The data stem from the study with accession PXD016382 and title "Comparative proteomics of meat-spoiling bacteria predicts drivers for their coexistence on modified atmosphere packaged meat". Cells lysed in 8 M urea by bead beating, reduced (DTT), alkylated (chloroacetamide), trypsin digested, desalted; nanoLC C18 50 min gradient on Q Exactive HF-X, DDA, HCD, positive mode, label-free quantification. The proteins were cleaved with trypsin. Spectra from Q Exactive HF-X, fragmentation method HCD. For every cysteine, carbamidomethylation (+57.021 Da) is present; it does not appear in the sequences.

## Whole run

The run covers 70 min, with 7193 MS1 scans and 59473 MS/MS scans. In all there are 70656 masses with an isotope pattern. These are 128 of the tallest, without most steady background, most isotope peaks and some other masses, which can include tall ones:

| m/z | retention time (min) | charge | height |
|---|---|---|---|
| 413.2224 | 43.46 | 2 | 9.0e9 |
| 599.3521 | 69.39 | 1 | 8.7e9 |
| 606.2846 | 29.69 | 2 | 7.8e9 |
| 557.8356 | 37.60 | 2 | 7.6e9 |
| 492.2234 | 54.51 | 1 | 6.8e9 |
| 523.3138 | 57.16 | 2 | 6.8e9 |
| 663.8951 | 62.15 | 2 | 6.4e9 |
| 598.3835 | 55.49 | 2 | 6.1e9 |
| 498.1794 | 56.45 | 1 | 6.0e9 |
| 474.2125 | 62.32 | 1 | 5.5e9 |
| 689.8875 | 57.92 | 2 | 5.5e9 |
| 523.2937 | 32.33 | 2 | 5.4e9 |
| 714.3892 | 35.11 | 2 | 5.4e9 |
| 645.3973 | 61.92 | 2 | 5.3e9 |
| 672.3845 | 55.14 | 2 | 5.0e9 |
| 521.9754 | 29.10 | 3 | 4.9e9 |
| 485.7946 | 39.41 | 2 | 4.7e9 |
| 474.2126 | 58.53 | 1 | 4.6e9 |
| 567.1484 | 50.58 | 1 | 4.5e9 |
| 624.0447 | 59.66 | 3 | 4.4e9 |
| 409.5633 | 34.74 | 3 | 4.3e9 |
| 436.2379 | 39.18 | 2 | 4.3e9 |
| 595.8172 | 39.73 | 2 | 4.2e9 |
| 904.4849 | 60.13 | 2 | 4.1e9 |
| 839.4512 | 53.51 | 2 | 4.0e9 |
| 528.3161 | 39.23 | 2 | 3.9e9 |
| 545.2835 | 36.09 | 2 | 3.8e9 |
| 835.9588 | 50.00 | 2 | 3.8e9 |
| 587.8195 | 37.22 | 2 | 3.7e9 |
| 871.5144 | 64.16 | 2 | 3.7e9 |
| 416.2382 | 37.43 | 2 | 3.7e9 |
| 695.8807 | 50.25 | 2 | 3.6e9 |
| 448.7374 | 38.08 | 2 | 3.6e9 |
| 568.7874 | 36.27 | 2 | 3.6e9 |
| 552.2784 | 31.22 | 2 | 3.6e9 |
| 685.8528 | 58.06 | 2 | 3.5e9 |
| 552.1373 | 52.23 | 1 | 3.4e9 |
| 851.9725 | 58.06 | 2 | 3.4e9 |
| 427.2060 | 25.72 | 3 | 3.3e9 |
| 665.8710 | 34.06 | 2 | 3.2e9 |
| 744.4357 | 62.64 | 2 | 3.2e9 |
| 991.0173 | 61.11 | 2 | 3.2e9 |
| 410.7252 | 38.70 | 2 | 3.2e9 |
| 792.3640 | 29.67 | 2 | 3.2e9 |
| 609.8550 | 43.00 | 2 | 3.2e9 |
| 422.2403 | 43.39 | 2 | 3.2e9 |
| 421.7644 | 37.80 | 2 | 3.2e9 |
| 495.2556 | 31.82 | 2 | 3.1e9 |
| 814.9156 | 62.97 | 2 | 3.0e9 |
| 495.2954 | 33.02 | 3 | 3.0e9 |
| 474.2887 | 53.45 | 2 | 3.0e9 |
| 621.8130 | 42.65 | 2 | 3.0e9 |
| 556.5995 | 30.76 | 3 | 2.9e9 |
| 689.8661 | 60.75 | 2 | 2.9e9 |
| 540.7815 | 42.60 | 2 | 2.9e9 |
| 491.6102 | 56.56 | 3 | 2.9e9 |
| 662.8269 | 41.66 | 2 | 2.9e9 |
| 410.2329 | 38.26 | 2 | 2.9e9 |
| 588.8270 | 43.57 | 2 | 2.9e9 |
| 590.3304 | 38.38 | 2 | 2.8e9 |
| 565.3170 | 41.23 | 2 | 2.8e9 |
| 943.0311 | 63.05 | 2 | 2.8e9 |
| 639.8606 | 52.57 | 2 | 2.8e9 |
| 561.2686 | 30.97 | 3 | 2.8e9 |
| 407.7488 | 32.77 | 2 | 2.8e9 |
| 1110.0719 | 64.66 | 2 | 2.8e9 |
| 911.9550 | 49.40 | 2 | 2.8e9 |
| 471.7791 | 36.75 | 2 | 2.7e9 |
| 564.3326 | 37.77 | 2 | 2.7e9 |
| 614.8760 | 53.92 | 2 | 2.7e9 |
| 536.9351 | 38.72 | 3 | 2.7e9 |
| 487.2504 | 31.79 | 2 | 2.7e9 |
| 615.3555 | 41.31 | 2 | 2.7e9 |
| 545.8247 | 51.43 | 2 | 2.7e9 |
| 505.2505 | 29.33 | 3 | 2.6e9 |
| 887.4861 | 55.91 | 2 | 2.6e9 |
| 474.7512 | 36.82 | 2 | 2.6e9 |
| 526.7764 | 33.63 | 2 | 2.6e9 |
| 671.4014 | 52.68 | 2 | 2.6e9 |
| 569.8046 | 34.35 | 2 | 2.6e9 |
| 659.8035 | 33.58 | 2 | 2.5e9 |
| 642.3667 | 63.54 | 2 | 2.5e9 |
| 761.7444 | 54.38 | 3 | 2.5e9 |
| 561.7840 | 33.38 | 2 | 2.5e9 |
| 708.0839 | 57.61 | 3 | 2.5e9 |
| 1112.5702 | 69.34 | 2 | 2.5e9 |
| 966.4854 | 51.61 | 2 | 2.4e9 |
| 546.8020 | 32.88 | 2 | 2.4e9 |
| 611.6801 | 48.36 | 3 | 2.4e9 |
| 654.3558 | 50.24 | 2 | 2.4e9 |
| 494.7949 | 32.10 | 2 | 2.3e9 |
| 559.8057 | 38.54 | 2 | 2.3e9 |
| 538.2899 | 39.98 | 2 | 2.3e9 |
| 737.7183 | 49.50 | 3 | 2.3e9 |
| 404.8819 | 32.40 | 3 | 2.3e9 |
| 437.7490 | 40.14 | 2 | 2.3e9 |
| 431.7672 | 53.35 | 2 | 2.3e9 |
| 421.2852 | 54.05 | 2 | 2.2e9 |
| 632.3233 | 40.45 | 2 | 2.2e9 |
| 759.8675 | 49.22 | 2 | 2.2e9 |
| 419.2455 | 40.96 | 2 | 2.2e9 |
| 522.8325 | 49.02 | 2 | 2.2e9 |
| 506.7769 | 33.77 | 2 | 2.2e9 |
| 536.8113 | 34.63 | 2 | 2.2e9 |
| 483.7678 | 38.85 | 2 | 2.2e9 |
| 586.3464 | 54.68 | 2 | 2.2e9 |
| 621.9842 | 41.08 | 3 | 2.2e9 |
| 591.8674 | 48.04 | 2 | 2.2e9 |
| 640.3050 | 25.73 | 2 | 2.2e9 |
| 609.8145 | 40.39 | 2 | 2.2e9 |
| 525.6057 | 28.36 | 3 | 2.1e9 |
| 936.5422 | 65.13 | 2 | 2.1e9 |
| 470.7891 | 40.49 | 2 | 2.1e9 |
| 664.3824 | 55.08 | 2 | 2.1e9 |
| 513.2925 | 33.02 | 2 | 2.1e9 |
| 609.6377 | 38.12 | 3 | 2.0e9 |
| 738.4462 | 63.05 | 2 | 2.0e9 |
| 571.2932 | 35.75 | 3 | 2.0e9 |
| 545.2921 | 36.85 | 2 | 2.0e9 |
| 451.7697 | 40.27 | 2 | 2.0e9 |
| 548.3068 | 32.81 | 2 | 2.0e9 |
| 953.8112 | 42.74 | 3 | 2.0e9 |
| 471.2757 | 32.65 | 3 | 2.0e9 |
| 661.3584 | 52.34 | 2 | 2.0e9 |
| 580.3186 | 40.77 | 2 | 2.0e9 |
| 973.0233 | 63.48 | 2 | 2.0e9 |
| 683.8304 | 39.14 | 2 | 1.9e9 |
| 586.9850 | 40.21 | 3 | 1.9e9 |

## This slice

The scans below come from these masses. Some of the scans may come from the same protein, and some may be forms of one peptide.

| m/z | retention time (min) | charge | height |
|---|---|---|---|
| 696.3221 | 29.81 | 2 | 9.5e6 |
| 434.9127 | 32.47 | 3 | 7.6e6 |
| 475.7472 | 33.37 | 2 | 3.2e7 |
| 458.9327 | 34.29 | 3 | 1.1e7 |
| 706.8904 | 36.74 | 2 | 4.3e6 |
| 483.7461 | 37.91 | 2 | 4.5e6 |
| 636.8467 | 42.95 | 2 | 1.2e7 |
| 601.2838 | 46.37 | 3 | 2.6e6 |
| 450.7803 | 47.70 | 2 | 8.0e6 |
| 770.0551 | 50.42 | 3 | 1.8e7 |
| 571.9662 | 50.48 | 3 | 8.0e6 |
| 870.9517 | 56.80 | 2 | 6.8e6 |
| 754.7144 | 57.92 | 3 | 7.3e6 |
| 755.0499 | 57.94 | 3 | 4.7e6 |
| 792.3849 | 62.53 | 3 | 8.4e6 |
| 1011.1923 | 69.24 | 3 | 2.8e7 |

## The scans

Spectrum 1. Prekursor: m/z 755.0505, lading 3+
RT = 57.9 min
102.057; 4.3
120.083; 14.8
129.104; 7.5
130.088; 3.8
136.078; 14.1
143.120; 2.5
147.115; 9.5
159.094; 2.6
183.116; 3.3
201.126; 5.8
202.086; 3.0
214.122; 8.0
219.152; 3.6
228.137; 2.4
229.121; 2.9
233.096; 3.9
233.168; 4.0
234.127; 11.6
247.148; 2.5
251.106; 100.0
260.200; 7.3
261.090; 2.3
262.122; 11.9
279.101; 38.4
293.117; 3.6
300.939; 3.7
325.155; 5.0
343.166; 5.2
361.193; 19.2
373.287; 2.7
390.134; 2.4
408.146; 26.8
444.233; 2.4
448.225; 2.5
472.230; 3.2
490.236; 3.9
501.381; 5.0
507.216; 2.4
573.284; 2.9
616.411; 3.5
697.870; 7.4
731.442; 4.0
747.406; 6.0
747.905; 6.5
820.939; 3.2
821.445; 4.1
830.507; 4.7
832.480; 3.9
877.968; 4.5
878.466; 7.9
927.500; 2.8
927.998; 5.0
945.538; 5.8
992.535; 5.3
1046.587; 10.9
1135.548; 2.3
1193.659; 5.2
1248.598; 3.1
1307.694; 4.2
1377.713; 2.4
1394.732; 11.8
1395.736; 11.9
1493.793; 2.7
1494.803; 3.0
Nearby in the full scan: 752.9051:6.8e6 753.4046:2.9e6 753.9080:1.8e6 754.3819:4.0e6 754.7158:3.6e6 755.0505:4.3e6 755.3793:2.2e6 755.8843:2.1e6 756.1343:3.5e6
Ions assigned:
- y1, 147.115
- y2, 260.200
- y3, 373.287
- y4, 501.381
- y5, 616.411
- y6, 731.442
- y7, 830.507
- y8, 945.538
- y9, 1046.587
- y10, 1193.659
- y11, 1307.694
- y12, 1394.732
- y12++, 697.870
- y13, 1493.793
- y13++, 747.406
- y14++, 820.939
- y15++, 877.968
- y16++, 927.500
- b2, 279.101
- b3, 408.146
- b4, 507.216
- y1-H2O, 129.104
- y1-NH3, 130.088
- y12-NH3, 1377.713
- b2-H2O, 261.090
- b3-H2O, 390.134
- a2, 251.106
- int EV-CO, 201.126
- int SN, 202.086
- int VN, 214.122
- int FV-CO, 219.152
- int EV, 229.121
- int NF-CO, 234.127
- int FV, 247.148
- int NF, 262.122
- int YE, 293.117
- int EVN-H2O, 325.155
- int EVN, 343.166
- int VNF, 361.193
- int NFVS, 448.225
- int EVNF, 490.236
- imm(E), 102.057
- imm(F), 120.083
- imm(Y), 136.078
- y13++ 13C, 747.905
- y14++ 13C, 821.445
- y15++ 13C, 878.466
- y16++ 13C, 927.998
- y12 13C, 1395.736
- y13 13C, 1494.803
Hits:
- DYEVNFVSNFTDVDDKIIK selected as M+2 [firm]
Protein: Cysteine--tRNA ligase (cysS, A0A2R7ZQV7)

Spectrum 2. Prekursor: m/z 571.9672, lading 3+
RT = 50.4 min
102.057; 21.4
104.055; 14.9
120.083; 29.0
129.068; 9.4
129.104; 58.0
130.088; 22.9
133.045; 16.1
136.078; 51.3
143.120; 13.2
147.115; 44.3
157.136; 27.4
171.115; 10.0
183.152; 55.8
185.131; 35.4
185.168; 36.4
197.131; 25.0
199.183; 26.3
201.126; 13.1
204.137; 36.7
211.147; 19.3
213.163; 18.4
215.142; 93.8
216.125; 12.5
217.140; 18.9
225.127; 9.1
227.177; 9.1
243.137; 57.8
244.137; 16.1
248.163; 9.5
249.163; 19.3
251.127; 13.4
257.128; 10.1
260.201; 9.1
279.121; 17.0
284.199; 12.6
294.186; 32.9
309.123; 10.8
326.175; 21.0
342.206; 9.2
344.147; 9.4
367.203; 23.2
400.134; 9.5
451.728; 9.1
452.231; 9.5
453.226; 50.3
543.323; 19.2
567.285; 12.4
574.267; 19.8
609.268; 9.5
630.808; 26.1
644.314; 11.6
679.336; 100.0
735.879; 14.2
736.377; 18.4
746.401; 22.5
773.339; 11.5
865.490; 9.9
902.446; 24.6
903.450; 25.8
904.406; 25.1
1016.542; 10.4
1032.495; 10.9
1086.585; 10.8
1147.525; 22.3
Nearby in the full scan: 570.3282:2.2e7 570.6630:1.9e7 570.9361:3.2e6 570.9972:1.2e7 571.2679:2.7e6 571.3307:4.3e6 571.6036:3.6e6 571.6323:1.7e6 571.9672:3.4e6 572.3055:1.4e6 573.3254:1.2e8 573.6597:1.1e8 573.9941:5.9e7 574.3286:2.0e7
Ions assigned:
- y1, 147.115
- y2, 204.137
- y3, 367.203
- y5, 644.314
- y7, 904.406
- y8, 1032.495
- y9, 1147.525
- y9++, 574.267
- y10++, 630.808
- y11++, 679.336
- y11+++, 453.226
- y12++, 735.879
- b2, 243.137
- y1-H2O, 129.104
- y1-NH3, 130.088
- b2-H2O, 225.127
- a1, 102.057
- a2, 215.142
- int PLD, 326.175
- imm(M), 104.055
- imm(Y), 136.078
- y12++ 13C, 736.377
Hits:
- EILPLDKMENYYGK selected as M+1 [firm]
Protein: Gamma-glutamylcyclotransferase (CKN69_03575, A0A2R7ZTS7)

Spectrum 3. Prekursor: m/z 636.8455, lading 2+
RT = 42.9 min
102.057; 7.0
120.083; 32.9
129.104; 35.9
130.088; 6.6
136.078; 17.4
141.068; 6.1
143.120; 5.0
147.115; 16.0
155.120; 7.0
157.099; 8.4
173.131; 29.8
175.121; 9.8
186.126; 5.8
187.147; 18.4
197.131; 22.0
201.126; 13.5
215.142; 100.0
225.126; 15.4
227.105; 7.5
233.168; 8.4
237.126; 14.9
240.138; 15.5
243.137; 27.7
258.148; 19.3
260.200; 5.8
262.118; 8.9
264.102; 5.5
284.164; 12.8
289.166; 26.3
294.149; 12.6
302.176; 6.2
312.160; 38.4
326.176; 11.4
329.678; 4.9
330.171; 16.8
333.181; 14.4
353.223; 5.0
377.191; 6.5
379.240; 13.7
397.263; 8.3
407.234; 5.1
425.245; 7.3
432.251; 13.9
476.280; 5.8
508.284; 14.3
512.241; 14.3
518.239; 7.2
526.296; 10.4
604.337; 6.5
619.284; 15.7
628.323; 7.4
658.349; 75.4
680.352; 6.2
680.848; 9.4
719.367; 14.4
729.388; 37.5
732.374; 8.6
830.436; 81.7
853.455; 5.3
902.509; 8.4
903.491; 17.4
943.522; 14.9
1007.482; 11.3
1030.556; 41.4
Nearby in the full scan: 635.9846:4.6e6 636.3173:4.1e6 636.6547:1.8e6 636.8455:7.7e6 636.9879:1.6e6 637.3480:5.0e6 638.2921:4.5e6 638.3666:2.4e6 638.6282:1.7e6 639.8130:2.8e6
Ions assigned:
- y1, 147.115
- y3, 333.181
- y4, 432.251
- y6, 658.349
- y6++, 329.678
- y7, 729.388
- y8, 830.436
- y9, 943.522
- y10, 1030.556
- b2, 243.137
- b3, 330.171
- y1-H2O, 129.104
- y1-NH3, 130.088
- b2-H2O, 225.126
- b3-H2O, 312.160
- b4-H2O, 425.245
- b5-H2O, 526.296
- a1, 102.057
- a2, 215.142
- a3, 302.176
- int LS-CO, 173.131
- int LS, 201.126
- int PE, 227.105
- int PEV, 326.176
- int PEVAD, 512.241
Hits:
- ELSITAPEVADK [firm]
Protein: Cysteine--tRNA ligase (cysS, A0A2R7ZQV7)

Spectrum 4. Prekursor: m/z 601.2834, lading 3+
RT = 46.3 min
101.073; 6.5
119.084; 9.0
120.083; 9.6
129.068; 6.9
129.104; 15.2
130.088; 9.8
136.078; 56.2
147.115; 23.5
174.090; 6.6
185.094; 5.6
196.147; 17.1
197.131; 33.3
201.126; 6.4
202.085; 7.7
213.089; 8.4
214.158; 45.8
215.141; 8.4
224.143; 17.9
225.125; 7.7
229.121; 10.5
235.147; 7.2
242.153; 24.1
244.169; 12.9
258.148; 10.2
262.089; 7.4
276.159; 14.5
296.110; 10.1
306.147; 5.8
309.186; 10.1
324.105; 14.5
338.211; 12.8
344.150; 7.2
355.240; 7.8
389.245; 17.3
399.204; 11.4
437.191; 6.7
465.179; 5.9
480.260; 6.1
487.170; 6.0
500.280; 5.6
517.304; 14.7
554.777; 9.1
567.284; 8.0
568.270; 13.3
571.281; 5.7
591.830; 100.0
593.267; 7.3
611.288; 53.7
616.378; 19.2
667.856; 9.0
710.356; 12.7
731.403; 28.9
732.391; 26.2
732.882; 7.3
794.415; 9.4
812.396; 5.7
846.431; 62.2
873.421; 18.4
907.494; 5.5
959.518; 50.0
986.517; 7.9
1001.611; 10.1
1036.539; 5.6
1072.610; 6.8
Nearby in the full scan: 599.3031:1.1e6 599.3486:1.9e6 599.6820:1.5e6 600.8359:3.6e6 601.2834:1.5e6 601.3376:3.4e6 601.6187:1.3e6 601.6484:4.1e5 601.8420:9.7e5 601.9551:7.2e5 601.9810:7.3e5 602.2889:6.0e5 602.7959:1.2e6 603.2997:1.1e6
Ions assigned:
- y1, 147.115
- y3, 399.204
- y5, 611.288
- y5++, 306.147
- y6, 710.356
- y7, 873.421
- y8, 986.517
- y1-H2O, 129.104
- y1-NH3, 130.088
- b2-H2O, 213.089
- int CYL, 437.191
- int PDHD, 465.179
- int YCY, 487.170
- imm(Y), 136.078
Hits:
- ETVYCYLYVPDHDK [good]
Protein: Gamma-glutamylcyclotransferase (CKN69_03575, A0A2R7ZTS7)
Likely co-fragmented peptide: QLLDDVQLEK (2+, m/z 600.84): b2 242.153, y2 276.159, b3 355.240, y3 389.245, y4 517.304, y5 616.378, y6 731.403, y7 846.431, y8 959.518, y9 1072.610

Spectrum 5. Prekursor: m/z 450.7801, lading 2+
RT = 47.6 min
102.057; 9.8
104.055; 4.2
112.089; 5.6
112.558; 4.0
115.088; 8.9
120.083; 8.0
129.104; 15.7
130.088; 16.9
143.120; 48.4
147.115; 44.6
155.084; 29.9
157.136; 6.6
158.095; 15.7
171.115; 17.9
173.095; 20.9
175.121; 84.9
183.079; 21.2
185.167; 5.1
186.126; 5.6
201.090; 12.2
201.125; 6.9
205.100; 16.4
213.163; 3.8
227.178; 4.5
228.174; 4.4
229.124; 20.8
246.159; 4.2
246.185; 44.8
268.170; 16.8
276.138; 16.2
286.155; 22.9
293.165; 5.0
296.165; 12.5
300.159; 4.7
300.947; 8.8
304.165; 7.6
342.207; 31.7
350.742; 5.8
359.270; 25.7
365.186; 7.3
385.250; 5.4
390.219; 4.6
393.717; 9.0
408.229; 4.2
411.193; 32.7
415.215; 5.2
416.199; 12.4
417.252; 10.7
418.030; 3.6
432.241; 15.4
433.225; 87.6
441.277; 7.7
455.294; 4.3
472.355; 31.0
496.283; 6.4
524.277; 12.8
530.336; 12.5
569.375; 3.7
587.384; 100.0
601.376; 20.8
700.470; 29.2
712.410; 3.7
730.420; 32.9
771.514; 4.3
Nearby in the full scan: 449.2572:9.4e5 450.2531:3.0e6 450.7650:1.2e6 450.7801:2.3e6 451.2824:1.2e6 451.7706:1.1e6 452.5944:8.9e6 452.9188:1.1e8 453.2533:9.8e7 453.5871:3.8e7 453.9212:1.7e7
Ions assigned:
- y1, 147.115
- y2, 246.185
- y3, 359.270
- y4, 472.355
- y5, 587.384
- y6, 700.470
- y6++, 350.742
- y7, 771.514
- b2, 201.090
- y1-H2O, 129.104
- y1-NH3, 130.088
- y2-H2O, 228.174
- y5-H2O, 569.375
- b2-H2O, 183.079
- b3-H2O, 296.165
- b4-H2O, 411.193
- b5-H2O, 524.277
- a1, 102.057
- a2, 173.095
- int IDL, 342.207
- int DLIV, 441.277
- int IDLI, 455.294
Hits:
- EAIDLIVK [firm]
Protein: Copper-sensitive operon repressor (CKN69_03545, A0A5F0MGP9)
Likely co-fragmented peptide: GIEALIER (2+, m/z 450.77): b2 171.115, y1 175.121, b3 300.159, y2 304.165, y3 417.252, y4 530.336, y5 601.376, y6 730.420

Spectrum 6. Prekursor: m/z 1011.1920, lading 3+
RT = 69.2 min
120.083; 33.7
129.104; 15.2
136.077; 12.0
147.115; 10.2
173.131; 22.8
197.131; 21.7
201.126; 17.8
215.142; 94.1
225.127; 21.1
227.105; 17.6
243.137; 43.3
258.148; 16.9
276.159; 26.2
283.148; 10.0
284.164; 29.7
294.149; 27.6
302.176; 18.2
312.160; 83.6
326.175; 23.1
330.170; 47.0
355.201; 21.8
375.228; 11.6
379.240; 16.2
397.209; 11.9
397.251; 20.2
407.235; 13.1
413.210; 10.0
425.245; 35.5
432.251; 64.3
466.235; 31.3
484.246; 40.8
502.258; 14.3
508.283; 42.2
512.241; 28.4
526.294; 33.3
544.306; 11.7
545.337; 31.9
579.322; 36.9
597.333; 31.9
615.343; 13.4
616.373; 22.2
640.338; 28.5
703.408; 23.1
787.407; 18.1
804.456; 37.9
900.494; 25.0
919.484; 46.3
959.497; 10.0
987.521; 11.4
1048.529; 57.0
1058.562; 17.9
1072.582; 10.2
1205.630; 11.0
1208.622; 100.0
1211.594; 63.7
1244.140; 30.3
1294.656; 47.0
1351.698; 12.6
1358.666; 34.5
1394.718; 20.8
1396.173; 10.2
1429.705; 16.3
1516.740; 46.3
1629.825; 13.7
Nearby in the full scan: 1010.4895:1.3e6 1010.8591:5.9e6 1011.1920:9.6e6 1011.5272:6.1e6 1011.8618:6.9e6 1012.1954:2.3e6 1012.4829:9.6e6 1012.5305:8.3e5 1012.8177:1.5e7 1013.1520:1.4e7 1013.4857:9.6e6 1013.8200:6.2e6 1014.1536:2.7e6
Ions assigned:
- y1, 147.115
- y2, 276.159
- y3, 375.228
- y4, 432.251
- y5, 545.337
- y6, 616.373
- y7, 703.408
- y8, 804.456
- y9, 919.484
- y10, 1048.529
- y11, 1211.594
- y12, 1358.666
- y13, 1429.705
- y14, 1516.740
- y15, 1629.825
- y22++, 1208.622
- y23++, 1244.140
- y24++, 1294.656
- y26++, 1394.718
- b2, 243.137
- b3, 330.170
- b5, 544.306
- b6, 615.343
- y1-H2O, 129.104
- y2-H2O, 258.148
- b2-H2O, 225.127
- b3-H2O, 312.160
- b4-H2O, 425.245
- b5-H2O, 526.294
- b6-H2O, 597.333
- a2, 215.142
- a3, 302.176
- int LS-CO, 173.131
- int LS, 201.126
- int PE, 227.105
- int PEV, 326.175
- int PEVAD, 512.241
- int PEVADK, 640.338
- imm(F), 120.083
- imm(Y), 136.077
Hits:
- ELSITAPEVADKFISAFYEDTSALGVEK selected as M+1 [firm]
Protein: Cysteine--tRNA ligase (cysS, A0A2R7ZQV7)

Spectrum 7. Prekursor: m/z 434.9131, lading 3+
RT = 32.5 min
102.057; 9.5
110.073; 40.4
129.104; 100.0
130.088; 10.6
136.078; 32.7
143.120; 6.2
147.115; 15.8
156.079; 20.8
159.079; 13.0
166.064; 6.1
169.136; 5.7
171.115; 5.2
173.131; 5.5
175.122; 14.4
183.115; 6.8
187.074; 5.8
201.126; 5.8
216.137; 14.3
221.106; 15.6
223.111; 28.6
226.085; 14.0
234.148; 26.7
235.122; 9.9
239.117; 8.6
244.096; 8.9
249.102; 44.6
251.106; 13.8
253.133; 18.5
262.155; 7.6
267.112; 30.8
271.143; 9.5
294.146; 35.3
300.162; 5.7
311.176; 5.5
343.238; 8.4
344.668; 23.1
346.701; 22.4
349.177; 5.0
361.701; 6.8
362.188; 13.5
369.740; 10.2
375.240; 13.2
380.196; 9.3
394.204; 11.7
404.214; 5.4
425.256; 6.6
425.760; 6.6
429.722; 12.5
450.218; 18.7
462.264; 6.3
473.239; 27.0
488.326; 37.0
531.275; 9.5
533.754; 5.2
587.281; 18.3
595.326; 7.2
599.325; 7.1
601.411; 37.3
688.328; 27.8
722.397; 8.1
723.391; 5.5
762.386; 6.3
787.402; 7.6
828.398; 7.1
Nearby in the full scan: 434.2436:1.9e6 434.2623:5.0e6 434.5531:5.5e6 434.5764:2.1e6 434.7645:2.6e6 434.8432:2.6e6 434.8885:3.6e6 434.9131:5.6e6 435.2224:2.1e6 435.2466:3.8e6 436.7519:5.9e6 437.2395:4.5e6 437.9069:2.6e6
Ions assigned:
- y1, 147.115
- y2, 234.148
- y3, 349.177
- y4, 462.264
- y5, 599.325
- y5++, 300.162
- y6, 762.386
- y9++, 531.275
- y10++, 595.326
- y1-H2O, 129.104
- y1-NH3, 130.088
- y2-H2O, 216.137
- y7-NH3++, 429.722
- imm(E), 102.057
- imm(H), 110.073
- imm(Y), 136.078
Hits:
- IKGELYHLDSK [firm]
Protein: Gamma-glutamylcyclotransferase (CKN69_03575, A0A2R7ZTS7)
Likely co-fragmented peptide: EHILLSR (2+, m/z 434.26): y1 175.122, y2 262.155, b2 267.112, y3 375.240, b3 380.196, y4 488.326, y5 601.411

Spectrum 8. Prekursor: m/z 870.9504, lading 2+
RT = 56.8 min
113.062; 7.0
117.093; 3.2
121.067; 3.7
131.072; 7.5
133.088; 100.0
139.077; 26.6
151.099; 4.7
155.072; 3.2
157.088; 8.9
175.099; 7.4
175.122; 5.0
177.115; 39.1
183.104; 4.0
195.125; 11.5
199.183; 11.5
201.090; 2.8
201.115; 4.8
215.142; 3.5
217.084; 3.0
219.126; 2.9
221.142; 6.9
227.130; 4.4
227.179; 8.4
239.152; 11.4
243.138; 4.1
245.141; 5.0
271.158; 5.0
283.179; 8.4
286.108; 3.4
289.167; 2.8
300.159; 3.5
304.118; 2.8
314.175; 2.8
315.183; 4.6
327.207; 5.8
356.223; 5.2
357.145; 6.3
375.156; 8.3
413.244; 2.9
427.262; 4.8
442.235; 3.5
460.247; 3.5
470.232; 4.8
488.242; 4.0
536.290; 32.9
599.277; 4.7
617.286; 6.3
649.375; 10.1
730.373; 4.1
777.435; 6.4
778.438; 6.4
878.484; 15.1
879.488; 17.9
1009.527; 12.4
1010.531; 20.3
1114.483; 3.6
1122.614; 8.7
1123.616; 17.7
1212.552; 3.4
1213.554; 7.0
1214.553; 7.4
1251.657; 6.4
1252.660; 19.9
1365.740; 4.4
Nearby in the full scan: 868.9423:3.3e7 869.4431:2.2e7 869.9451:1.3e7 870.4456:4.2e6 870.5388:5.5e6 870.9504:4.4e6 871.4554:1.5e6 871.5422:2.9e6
Ions assigned:
- y1, 175.122
- y4, 536.290
- y5, 649.375
- y6, 777.435
- y7, 878.484
- y8, 1009.527
- y9, 1122.614
- y10, 1251.657
- b4, 375.156
- b5, 488.242
- b6, 617.286
- b7, 730.373
- b4-H2O, 357.145
- b5-H2O, 470.232
- b6-H2O, 599.277
- a5, 460.247
- int SDT-H2O, 286.108
- int SDT, 304.118
- int LEL, 356.223
- y6 13C, 778.438
- y7 13C, 879.488
- y8 13C, 1010.531
- y9 13C, 1123.616
- y10 13C, 1252.660
Hits:
- ASDTLELMTQLPYTR selected as M+2 [firm]
Protein: Histidine phosphatase family protein (MX635_00610, A0AAW8R5M4)

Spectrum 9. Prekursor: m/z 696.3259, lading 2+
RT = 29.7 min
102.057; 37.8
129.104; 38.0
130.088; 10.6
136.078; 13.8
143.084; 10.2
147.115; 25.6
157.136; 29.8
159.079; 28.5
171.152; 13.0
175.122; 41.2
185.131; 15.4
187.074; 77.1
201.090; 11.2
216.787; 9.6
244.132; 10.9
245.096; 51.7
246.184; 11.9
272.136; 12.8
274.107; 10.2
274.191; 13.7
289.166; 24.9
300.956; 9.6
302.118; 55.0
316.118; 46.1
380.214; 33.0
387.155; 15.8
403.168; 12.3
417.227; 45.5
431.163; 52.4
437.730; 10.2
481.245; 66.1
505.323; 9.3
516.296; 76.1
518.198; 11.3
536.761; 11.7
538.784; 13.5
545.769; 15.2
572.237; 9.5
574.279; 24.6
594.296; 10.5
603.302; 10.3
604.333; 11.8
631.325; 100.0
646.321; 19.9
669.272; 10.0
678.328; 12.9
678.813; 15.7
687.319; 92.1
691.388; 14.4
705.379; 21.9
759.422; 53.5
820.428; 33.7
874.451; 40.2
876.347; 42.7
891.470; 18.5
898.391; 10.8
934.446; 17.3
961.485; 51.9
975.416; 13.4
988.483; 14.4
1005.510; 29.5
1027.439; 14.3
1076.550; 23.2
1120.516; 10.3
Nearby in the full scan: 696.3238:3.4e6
Ions assigned:
- y1, 175.122
- y2, 289.166
- y3, 417.227
- y4, 516.296
- y5, 631.325
- y6, 759.422
- y6++, 380.214
- y7, 874.451
- y7++, 437.730
- y8, 961.485
- y8++, 481.245
- y9++, 545.769
- y10++, 574.279
- b2, 245.096
- b3, 302.118
- b4, 431.163
- b5, 518.198
- b8, 876.347
- b9, 975.416
- y9-H2O++, 536.761
- a4, 403.168
- parent-H2O++, 687.319
- int GE-CO, 159.079
- int GE, 187.074
- int DK, 244.132
- int GES, 274.107
- imm(E), 102.057
Hits:
- FN[-17.0265]GESDKDVQNR [fair]
Protein: Histidine phosphatase family protein (MX635_00610, A0AAW8R5M4), if the peptide is right

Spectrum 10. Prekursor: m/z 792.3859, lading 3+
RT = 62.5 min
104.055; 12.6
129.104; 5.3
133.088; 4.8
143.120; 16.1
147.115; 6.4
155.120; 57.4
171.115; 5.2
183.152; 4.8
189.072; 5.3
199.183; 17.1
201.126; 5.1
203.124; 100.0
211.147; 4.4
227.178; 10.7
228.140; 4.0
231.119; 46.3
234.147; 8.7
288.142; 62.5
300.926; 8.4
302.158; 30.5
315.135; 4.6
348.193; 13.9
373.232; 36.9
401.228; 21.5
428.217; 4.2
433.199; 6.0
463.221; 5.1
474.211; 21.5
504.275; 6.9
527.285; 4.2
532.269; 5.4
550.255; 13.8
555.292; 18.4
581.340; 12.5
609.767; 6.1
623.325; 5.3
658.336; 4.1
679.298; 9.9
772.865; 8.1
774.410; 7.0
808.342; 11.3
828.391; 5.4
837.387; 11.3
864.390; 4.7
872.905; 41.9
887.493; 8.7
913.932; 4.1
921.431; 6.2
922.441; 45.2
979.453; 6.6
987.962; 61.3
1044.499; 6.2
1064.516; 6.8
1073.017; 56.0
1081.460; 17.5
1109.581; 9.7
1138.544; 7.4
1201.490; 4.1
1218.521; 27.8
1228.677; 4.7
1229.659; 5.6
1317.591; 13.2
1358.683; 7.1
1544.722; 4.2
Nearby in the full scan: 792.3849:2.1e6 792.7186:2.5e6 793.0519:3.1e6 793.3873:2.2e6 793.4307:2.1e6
Ions assigned:
- y1, 147.115
- y2, 234.147
- y3, 348.193
- y4, 463.221
- y5, 550.255
- y6, 679.298
- y7, 808.342
- y8, 921.431
- y9, 1081.460
- y10, 1218.521
- y10++, 609.767
- y11, 1317.591
- y13, 1544.722
- y13++, 772.865
- y14++, 837.387
- y15++, 872.905
- y16++, 922.441
- y17++, 987.962
- y18++, 1044.499
- y19++, 1073.017
- y20++, 1138.544
- b2, 231.119
- b3, 288.142
- b4, 401.228
- b5, 532.269
- y1-H2O, 129.104
- y10-NH3, 1201.490
- y15-NH3++, 864.390
- y16-NH3++, 913.932
- y17-NH3++, 979.453
- a2, 203.124
- a4, 373.232
- a5, 504.275
- int GI-CO, 143.120
- int GI, 171.115
- int MG, 189.072
- int MGI, 302.158
- int AEN, 315.135
- int AENL, 428.217
- int MGIM, 433.199
- imm(M), 104.055
Hits:
- VMGIMVAENLVHCIEESDNSK [firm]
Protein: Copper-sensitive operon repressor (CKN69_03545, A0A5F0MGP9)

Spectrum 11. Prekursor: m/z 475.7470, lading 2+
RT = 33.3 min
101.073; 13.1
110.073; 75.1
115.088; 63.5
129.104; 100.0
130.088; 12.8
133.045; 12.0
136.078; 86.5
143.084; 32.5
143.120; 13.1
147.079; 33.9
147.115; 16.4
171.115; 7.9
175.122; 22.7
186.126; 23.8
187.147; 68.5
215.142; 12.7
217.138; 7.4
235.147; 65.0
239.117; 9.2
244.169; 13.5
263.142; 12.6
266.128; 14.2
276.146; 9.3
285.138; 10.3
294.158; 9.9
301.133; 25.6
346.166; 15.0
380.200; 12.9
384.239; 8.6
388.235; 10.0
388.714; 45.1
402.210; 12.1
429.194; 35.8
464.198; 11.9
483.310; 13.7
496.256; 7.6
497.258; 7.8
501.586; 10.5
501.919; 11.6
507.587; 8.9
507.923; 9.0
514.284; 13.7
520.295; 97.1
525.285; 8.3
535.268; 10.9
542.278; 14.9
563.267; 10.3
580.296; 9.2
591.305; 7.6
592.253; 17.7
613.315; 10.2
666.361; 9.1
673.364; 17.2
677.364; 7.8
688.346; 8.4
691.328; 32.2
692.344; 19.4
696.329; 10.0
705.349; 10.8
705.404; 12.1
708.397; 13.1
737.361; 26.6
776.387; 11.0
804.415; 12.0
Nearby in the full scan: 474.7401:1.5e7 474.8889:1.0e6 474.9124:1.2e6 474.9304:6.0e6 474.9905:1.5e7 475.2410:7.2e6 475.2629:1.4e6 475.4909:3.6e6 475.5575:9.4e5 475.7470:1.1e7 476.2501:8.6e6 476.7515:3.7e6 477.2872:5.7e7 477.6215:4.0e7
Ions assigned:
- y2, 147.079
- y5, 525.285
- y6, 688.346
- b2, 263.142
- b4, 563.267
- b5, 691.328
- b5++, 346.166
- b6, 804.415
- a2, 235.147
- int YHQ, 429.194
- int YYH, 464.198
- int YHQI, 542.278
- imm(Q), 101.073
- imm(H), 110.073
- imm(Y), 136.078
Hits:
- VYYHQIAG [firm]
Protein: Gamma-glutamylcyclotransferase (CKN69_03575, A0A2R7ZTS7)

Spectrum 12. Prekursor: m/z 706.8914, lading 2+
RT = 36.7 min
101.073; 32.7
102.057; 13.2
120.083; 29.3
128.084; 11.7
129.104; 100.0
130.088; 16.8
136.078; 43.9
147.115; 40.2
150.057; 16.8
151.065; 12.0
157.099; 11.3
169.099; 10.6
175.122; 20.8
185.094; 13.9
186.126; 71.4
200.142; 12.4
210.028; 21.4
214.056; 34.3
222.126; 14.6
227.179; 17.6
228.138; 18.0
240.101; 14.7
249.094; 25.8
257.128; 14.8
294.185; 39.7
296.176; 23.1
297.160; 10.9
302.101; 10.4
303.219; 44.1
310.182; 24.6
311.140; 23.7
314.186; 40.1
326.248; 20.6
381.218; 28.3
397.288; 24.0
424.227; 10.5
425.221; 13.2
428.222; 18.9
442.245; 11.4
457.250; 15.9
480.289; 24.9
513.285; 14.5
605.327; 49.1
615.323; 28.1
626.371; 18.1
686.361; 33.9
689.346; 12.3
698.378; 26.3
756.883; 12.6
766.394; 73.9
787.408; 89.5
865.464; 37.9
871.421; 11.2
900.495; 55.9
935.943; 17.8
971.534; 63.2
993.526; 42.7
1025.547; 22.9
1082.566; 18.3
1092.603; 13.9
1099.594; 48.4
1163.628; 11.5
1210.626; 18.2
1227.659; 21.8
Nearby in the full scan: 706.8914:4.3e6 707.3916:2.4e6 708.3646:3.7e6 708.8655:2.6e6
Ions assigned:
- y1, 147.115
- y2, 294.185
- y3, 457.250
- y5, 615.323
- y6, 686.361
- y7, 787.408
- y8, 900.495
- y9, 971.534
- y10, 1099.594
- y11, 1227.659
- b2, 186.126
- b3, 314.186
- b4, 442.245
- b5, 513.285
- b6, 626.371
- y1-H2O, 129.104
- y1-NH3, 130.088
- y10-NH3, 1082.566
- y11-NH3, 1210.626
- y11-H2O++, 605.327
- b2-NH3, 169.099
- b3-H2O, 296.176
- b3-NH3, 297.160
- b4-NH3, 425.221
- parent-NH3++, 698.378
- int QQ, 257.128
- imm(Q), 101.073
- imm(F), 120.083
- imm(Y), 136.078
Hits:
- GKQQAITAGTYFK [firm]
Protein: Histidine phosphatase family protein (MX635_00610, A0AAW8R5M4)
Likely co-fragmented peptide: TM[+15.9949]ENDGYEAVQVGYQDKR (3+, m/z 706.99): y1 175.122, b2 249.094, y2 303.219, y6 766.394, y7 865.464, y8 993.526, y10 1163.628

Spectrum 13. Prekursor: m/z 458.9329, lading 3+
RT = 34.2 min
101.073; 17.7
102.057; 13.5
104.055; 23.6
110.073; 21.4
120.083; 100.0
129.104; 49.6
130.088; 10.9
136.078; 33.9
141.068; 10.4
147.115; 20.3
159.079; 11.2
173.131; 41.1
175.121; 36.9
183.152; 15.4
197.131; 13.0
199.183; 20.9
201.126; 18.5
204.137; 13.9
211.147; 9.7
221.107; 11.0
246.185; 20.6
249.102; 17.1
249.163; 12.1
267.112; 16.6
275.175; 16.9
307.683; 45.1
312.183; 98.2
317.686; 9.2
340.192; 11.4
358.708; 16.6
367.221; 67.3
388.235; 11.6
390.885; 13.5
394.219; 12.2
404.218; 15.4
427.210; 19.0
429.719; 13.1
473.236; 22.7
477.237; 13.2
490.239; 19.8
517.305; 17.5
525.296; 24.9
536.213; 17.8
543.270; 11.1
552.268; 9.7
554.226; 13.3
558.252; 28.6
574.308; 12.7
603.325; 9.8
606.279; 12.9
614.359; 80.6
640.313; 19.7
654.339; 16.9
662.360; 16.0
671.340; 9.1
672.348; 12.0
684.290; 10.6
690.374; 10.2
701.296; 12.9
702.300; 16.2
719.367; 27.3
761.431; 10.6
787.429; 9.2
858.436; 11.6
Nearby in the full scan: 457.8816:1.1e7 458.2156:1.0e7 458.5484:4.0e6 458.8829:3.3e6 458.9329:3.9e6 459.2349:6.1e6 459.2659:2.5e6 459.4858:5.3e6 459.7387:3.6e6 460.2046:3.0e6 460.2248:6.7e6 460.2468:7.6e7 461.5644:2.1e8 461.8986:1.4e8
Ions assigned:
- y1, 147.115
- y2, 204.137
- y3, 275.175
- y4, 404.218
- y5, 517.305
- y6, 614.359
- y6++, 307.683
- b2++, 129.104
- b5, 662.360
- b6, 761.431
- y1-NH3, 130.088
- int PLE, 340.192
- imm(E), 102.057
- imm(F), 120.083
Hits:
- KKEEFVPLEAGK [firm]
Protein: Cysteine--tRNA ligase (cysS, A0A2R7ZQV7)
Likely co-fragmented peptide: EHGTEFLMDHR (3+, m/z 457.88): y1 175.121, b2 267.112, y2 312.183, y3 427.210, b5 554.226, y4 558.252, y5 671.340, b6 701.296

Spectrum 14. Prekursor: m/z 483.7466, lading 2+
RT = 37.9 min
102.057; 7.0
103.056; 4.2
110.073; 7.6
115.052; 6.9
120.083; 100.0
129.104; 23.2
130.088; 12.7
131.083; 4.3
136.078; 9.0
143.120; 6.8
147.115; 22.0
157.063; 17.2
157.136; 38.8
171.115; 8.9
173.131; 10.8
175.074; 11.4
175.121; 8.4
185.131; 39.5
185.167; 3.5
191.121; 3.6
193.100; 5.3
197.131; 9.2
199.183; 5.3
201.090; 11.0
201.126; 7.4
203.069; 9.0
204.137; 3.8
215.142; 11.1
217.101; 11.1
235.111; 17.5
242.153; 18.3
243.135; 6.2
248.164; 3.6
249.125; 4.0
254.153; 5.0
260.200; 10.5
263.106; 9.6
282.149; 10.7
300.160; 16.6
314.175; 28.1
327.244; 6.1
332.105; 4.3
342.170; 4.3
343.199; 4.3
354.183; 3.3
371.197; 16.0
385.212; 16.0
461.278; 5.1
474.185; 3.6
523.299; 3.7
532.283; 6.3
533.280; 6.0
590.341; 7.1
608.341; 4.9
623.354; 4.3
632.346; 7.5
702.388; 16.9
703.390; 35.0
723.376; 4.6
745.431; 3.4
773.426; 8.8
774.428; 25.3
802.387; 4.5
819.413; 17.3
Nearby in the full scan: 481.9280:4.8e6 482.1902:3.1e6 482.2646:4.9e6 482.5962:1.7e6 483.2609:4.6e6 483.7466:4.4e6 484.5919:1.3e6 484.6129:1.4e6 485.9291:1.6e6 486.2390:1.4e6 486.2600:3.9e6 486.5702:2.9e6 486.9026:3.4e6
Ions assigned:
- y1, 147.115
- y2, 260.200
- y5, 590.341
- y7, 819.413
- b2, 263.106
- y1-H2O, 129.104
- y1-NH3, 130.088
- y7-NH3, 802.387
- a2, 235.111
- int NGC, 332.105
- imm(F), 120.083
Hits:
- FDNGCILK [fair]
Protein: Histidine phosphatase family protein (MX635_00610, A0AAW8R5M4), if the peptide is right

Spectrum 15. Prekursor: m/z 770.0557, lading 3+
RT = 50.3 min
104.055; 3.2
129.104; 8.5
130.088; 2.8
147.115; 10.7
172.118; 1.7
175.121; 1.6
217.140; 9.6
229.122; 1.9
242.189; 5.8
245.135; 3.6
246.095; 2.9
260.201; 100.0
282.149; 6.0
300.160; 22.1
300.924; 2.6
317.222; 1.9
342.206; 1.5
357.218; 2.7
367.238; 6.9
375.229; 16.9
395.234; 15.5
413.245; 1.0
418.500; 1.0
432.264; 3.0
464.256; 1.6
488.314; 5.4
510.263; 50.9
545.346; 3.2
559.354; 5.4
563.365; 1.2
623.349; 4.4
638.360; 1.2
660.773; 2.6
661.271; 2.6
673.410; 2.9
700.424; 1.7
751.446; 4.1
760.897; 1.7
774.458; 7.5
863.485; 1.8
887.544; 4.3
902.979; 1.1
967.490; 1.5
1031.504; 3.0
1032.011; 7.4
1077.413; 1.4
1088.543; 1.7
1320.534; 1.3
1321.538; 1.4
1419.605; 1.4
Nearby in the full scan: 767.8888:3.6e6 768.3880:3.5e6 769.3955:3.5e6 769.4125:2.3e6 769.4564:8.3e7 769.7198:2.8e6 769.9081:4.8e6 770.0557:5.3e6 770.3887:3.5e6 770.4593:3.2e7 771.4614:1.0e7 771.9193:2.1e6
Ions assigned:
- y1, 175.121
- y4, 432.264
- y5, 545.346
- y6, 673.410
- y7, 774.458
- y8, 887.544
- y17++, 1031.504
- b2, 245.135
- b10, 1320.534
- b10++, 660.773
- b11, 1419.605
- a2, 217.140
- imm(M), 104.055
- b10++ 13C, 661.271
- y17++ 13C, 1032.011
- b10 13C, 1321.538
Hits:
- MIEEERECQDVITQLSAVR selected as M+2 [good]
Protein: Copper-sensitive operon repressor (CKN69_03545, A0A5F0MGP9)

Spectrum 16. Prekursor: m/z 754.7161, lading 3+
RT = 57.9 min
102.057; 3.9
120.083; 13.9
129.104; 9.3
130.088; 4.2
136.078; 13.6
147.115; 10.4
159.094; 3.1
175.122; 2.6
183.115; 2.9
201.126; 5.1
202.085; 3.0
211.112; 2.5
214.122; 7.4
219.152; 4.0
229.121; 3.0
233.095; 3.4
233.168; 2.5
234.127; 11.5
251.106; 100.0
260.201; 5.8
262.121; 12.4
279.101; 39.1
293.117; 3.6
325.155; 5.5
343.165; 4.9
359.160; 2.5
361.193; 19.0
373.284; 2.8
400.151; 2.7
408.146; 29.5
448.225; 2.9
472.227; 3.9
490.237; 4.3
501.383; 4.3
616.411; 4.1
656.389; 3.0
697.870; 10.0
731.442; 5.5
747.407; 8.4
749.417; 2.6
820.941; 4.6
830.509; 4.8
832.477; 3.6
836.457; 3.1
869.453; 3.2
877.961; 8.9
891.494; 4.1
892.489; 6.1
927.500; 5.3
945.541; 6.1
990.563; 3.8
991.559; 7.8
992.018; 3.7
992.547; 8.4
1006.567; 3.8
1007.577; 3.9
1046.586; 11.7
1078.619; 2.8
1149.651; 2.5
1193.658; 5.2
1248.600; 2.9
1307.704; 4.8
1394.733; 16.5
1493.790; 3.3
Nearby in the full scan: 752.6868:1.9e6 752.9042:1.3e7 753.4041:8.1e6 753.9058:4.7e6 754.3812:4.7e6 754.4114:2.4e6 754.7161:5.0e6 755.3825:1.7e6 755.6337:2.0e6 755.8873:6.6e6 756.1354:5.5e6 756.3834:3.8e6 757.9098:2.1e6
Ions assigned:
- y1, 147.115
- y2, 260.201
- y3, 373.284
- y4, 501.383
- y5, 616.411
- y6, 731.442
- y7, 830.509
- y8, 945.541
- y9, 1046.586
- y10, 1193.658
- y11, 1307.704
- y12, 1394.733
- y12++, 697.870
- y13++, 747.407
- y14++, 820.941
- y15++, 877.961
- y16++, 927.500
- y17++, 992.018
- b2, 279.101
- b3, 408.146
- y1-H2O, 129.104
- y1-NH3, 130.088
- y15-NH3++, 869.453
- a2, 251.106
- int EV-CO, 201.126
- int SN, 202.085
- int EV-H2O, 211.112
- int VN, 214.122
- int EV, 229.121
- int NF-CO, 234.127
- int NF, 262.121
- int YE, 293.117
- int EVN-H2O, 325.155
- int EVN, 343.165
- int DDK, 359.160
- int VNF, 361.193
- int NFVS, 448.225
- int EVNF, 490.237
- imm(E), 102.057
- imm(F), 120.083
- imm(Y), 136.078
Hits:
- DYEVNFVSNFTDVDDKIIK selected as M+1 [firm]
Protein: Cysteine--tRNA ligase (cysS, A0A2R7ZQV7)

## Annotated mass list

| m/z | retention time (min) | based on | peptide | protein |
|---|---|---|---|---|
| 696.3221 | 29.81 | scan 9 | FN[-17.0265]GESDKDVQNR (uncertain) | Histidine phosphatase family protein (A0AAW8R5M4), if the peptide is right |
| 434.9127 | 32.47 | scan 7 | IKGELYHLDSK | Gamma-glutamylcyclotransferase (A0A2R7ZTS7) |
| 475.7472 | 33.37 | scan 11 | VYYHQIAG | Gamma-glutamylcyclotransferase (A0A2R7ZTS7) |
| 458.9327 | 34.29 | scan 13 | KKEEFVPLEAGK | cysS |
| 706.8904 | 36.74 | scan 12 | GKQQAITAGTYFK | Histidine phosphatase family protein (A0AAW8R5M4) |
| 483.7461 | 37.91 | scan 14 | FDNGCILK (uncertain) | Histidine phosphatase family protein (A0AAW8R5M4), if the peptide is right |
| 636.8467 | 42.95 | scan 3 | ELSITAPEVADK | cysS |
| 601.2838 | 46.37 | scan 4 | ETVYCYLYVPDHDK | Gamma-glutamylcyclotransferase (A0A2R7ZTS7) |
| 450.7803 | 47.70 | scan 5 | EAIDLIVK | Copper-sensitive operon repressor (A0A5F0MGP9) |
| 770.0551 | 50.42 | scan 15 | MIEEERECQDVITQLSAVR selected as M+2 | Copper-sensitive operon repressor (A0A5F0MGP9) |
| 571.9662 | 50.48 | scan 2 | EILPLDKMENYYGK selected as M+1 | Gamma-glutamylcyclotransferase (A0A2R7ZTS7) |
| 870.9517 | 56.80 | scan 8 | ASDTLELMTQLPYTR selected as M+2 | Histidine phosphatase family protein (A0AAW8R5M4) |
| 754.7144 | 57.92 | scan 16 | DYEVNFVSNFTDVDDKIIK selected as M+1 | cysS |
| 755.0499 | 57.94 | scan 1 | DYEVNFVSNFTDVDDKIIK selected as M+2 | cysS |
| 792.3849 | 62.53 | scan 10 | VMGIMVAENLVHCIEESDNSK | Copper-sensitive operon repressor (A0A5F0MGP9) |
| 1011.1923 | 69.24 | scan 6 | ELSITAPEVADKFISAFYEDTSALGVEK selected as M+1 | cysS |

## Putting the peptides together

- Scans 1, 3, 6, 13 and 16: 4 peptides of Cysteine--tRNA ligase (cysS, A0A2R7ZQV7). These scans cover residues 11-22, 58-76 and 80-107 of its 471 residues.
- Scans 2, 4, 7 and 11: 4 peptides of Gamma-glutamylcyclotransferase (CKN69_03575, A0A2R7ZTS7). These scans cover residues 39-49, 74-87, 115-128 and 144-151 of its 151 residues.
- Scans 5, 10 and 15: 3 peptides of Copper-sensitive operon repressor (CKN69_03545, A0A5F0MGP9). These scans cover residues 38-56, 62-82 and 91-98 of its 100 residues.
- Scans 8 and 12: 2 peptides of Histidine phosphatase family protein (MX635_00610, A0AAW8R5M4). These scans cover residues 33-45 and 62-76 of its 193 residues. Scans 9 and 14 may belong here too.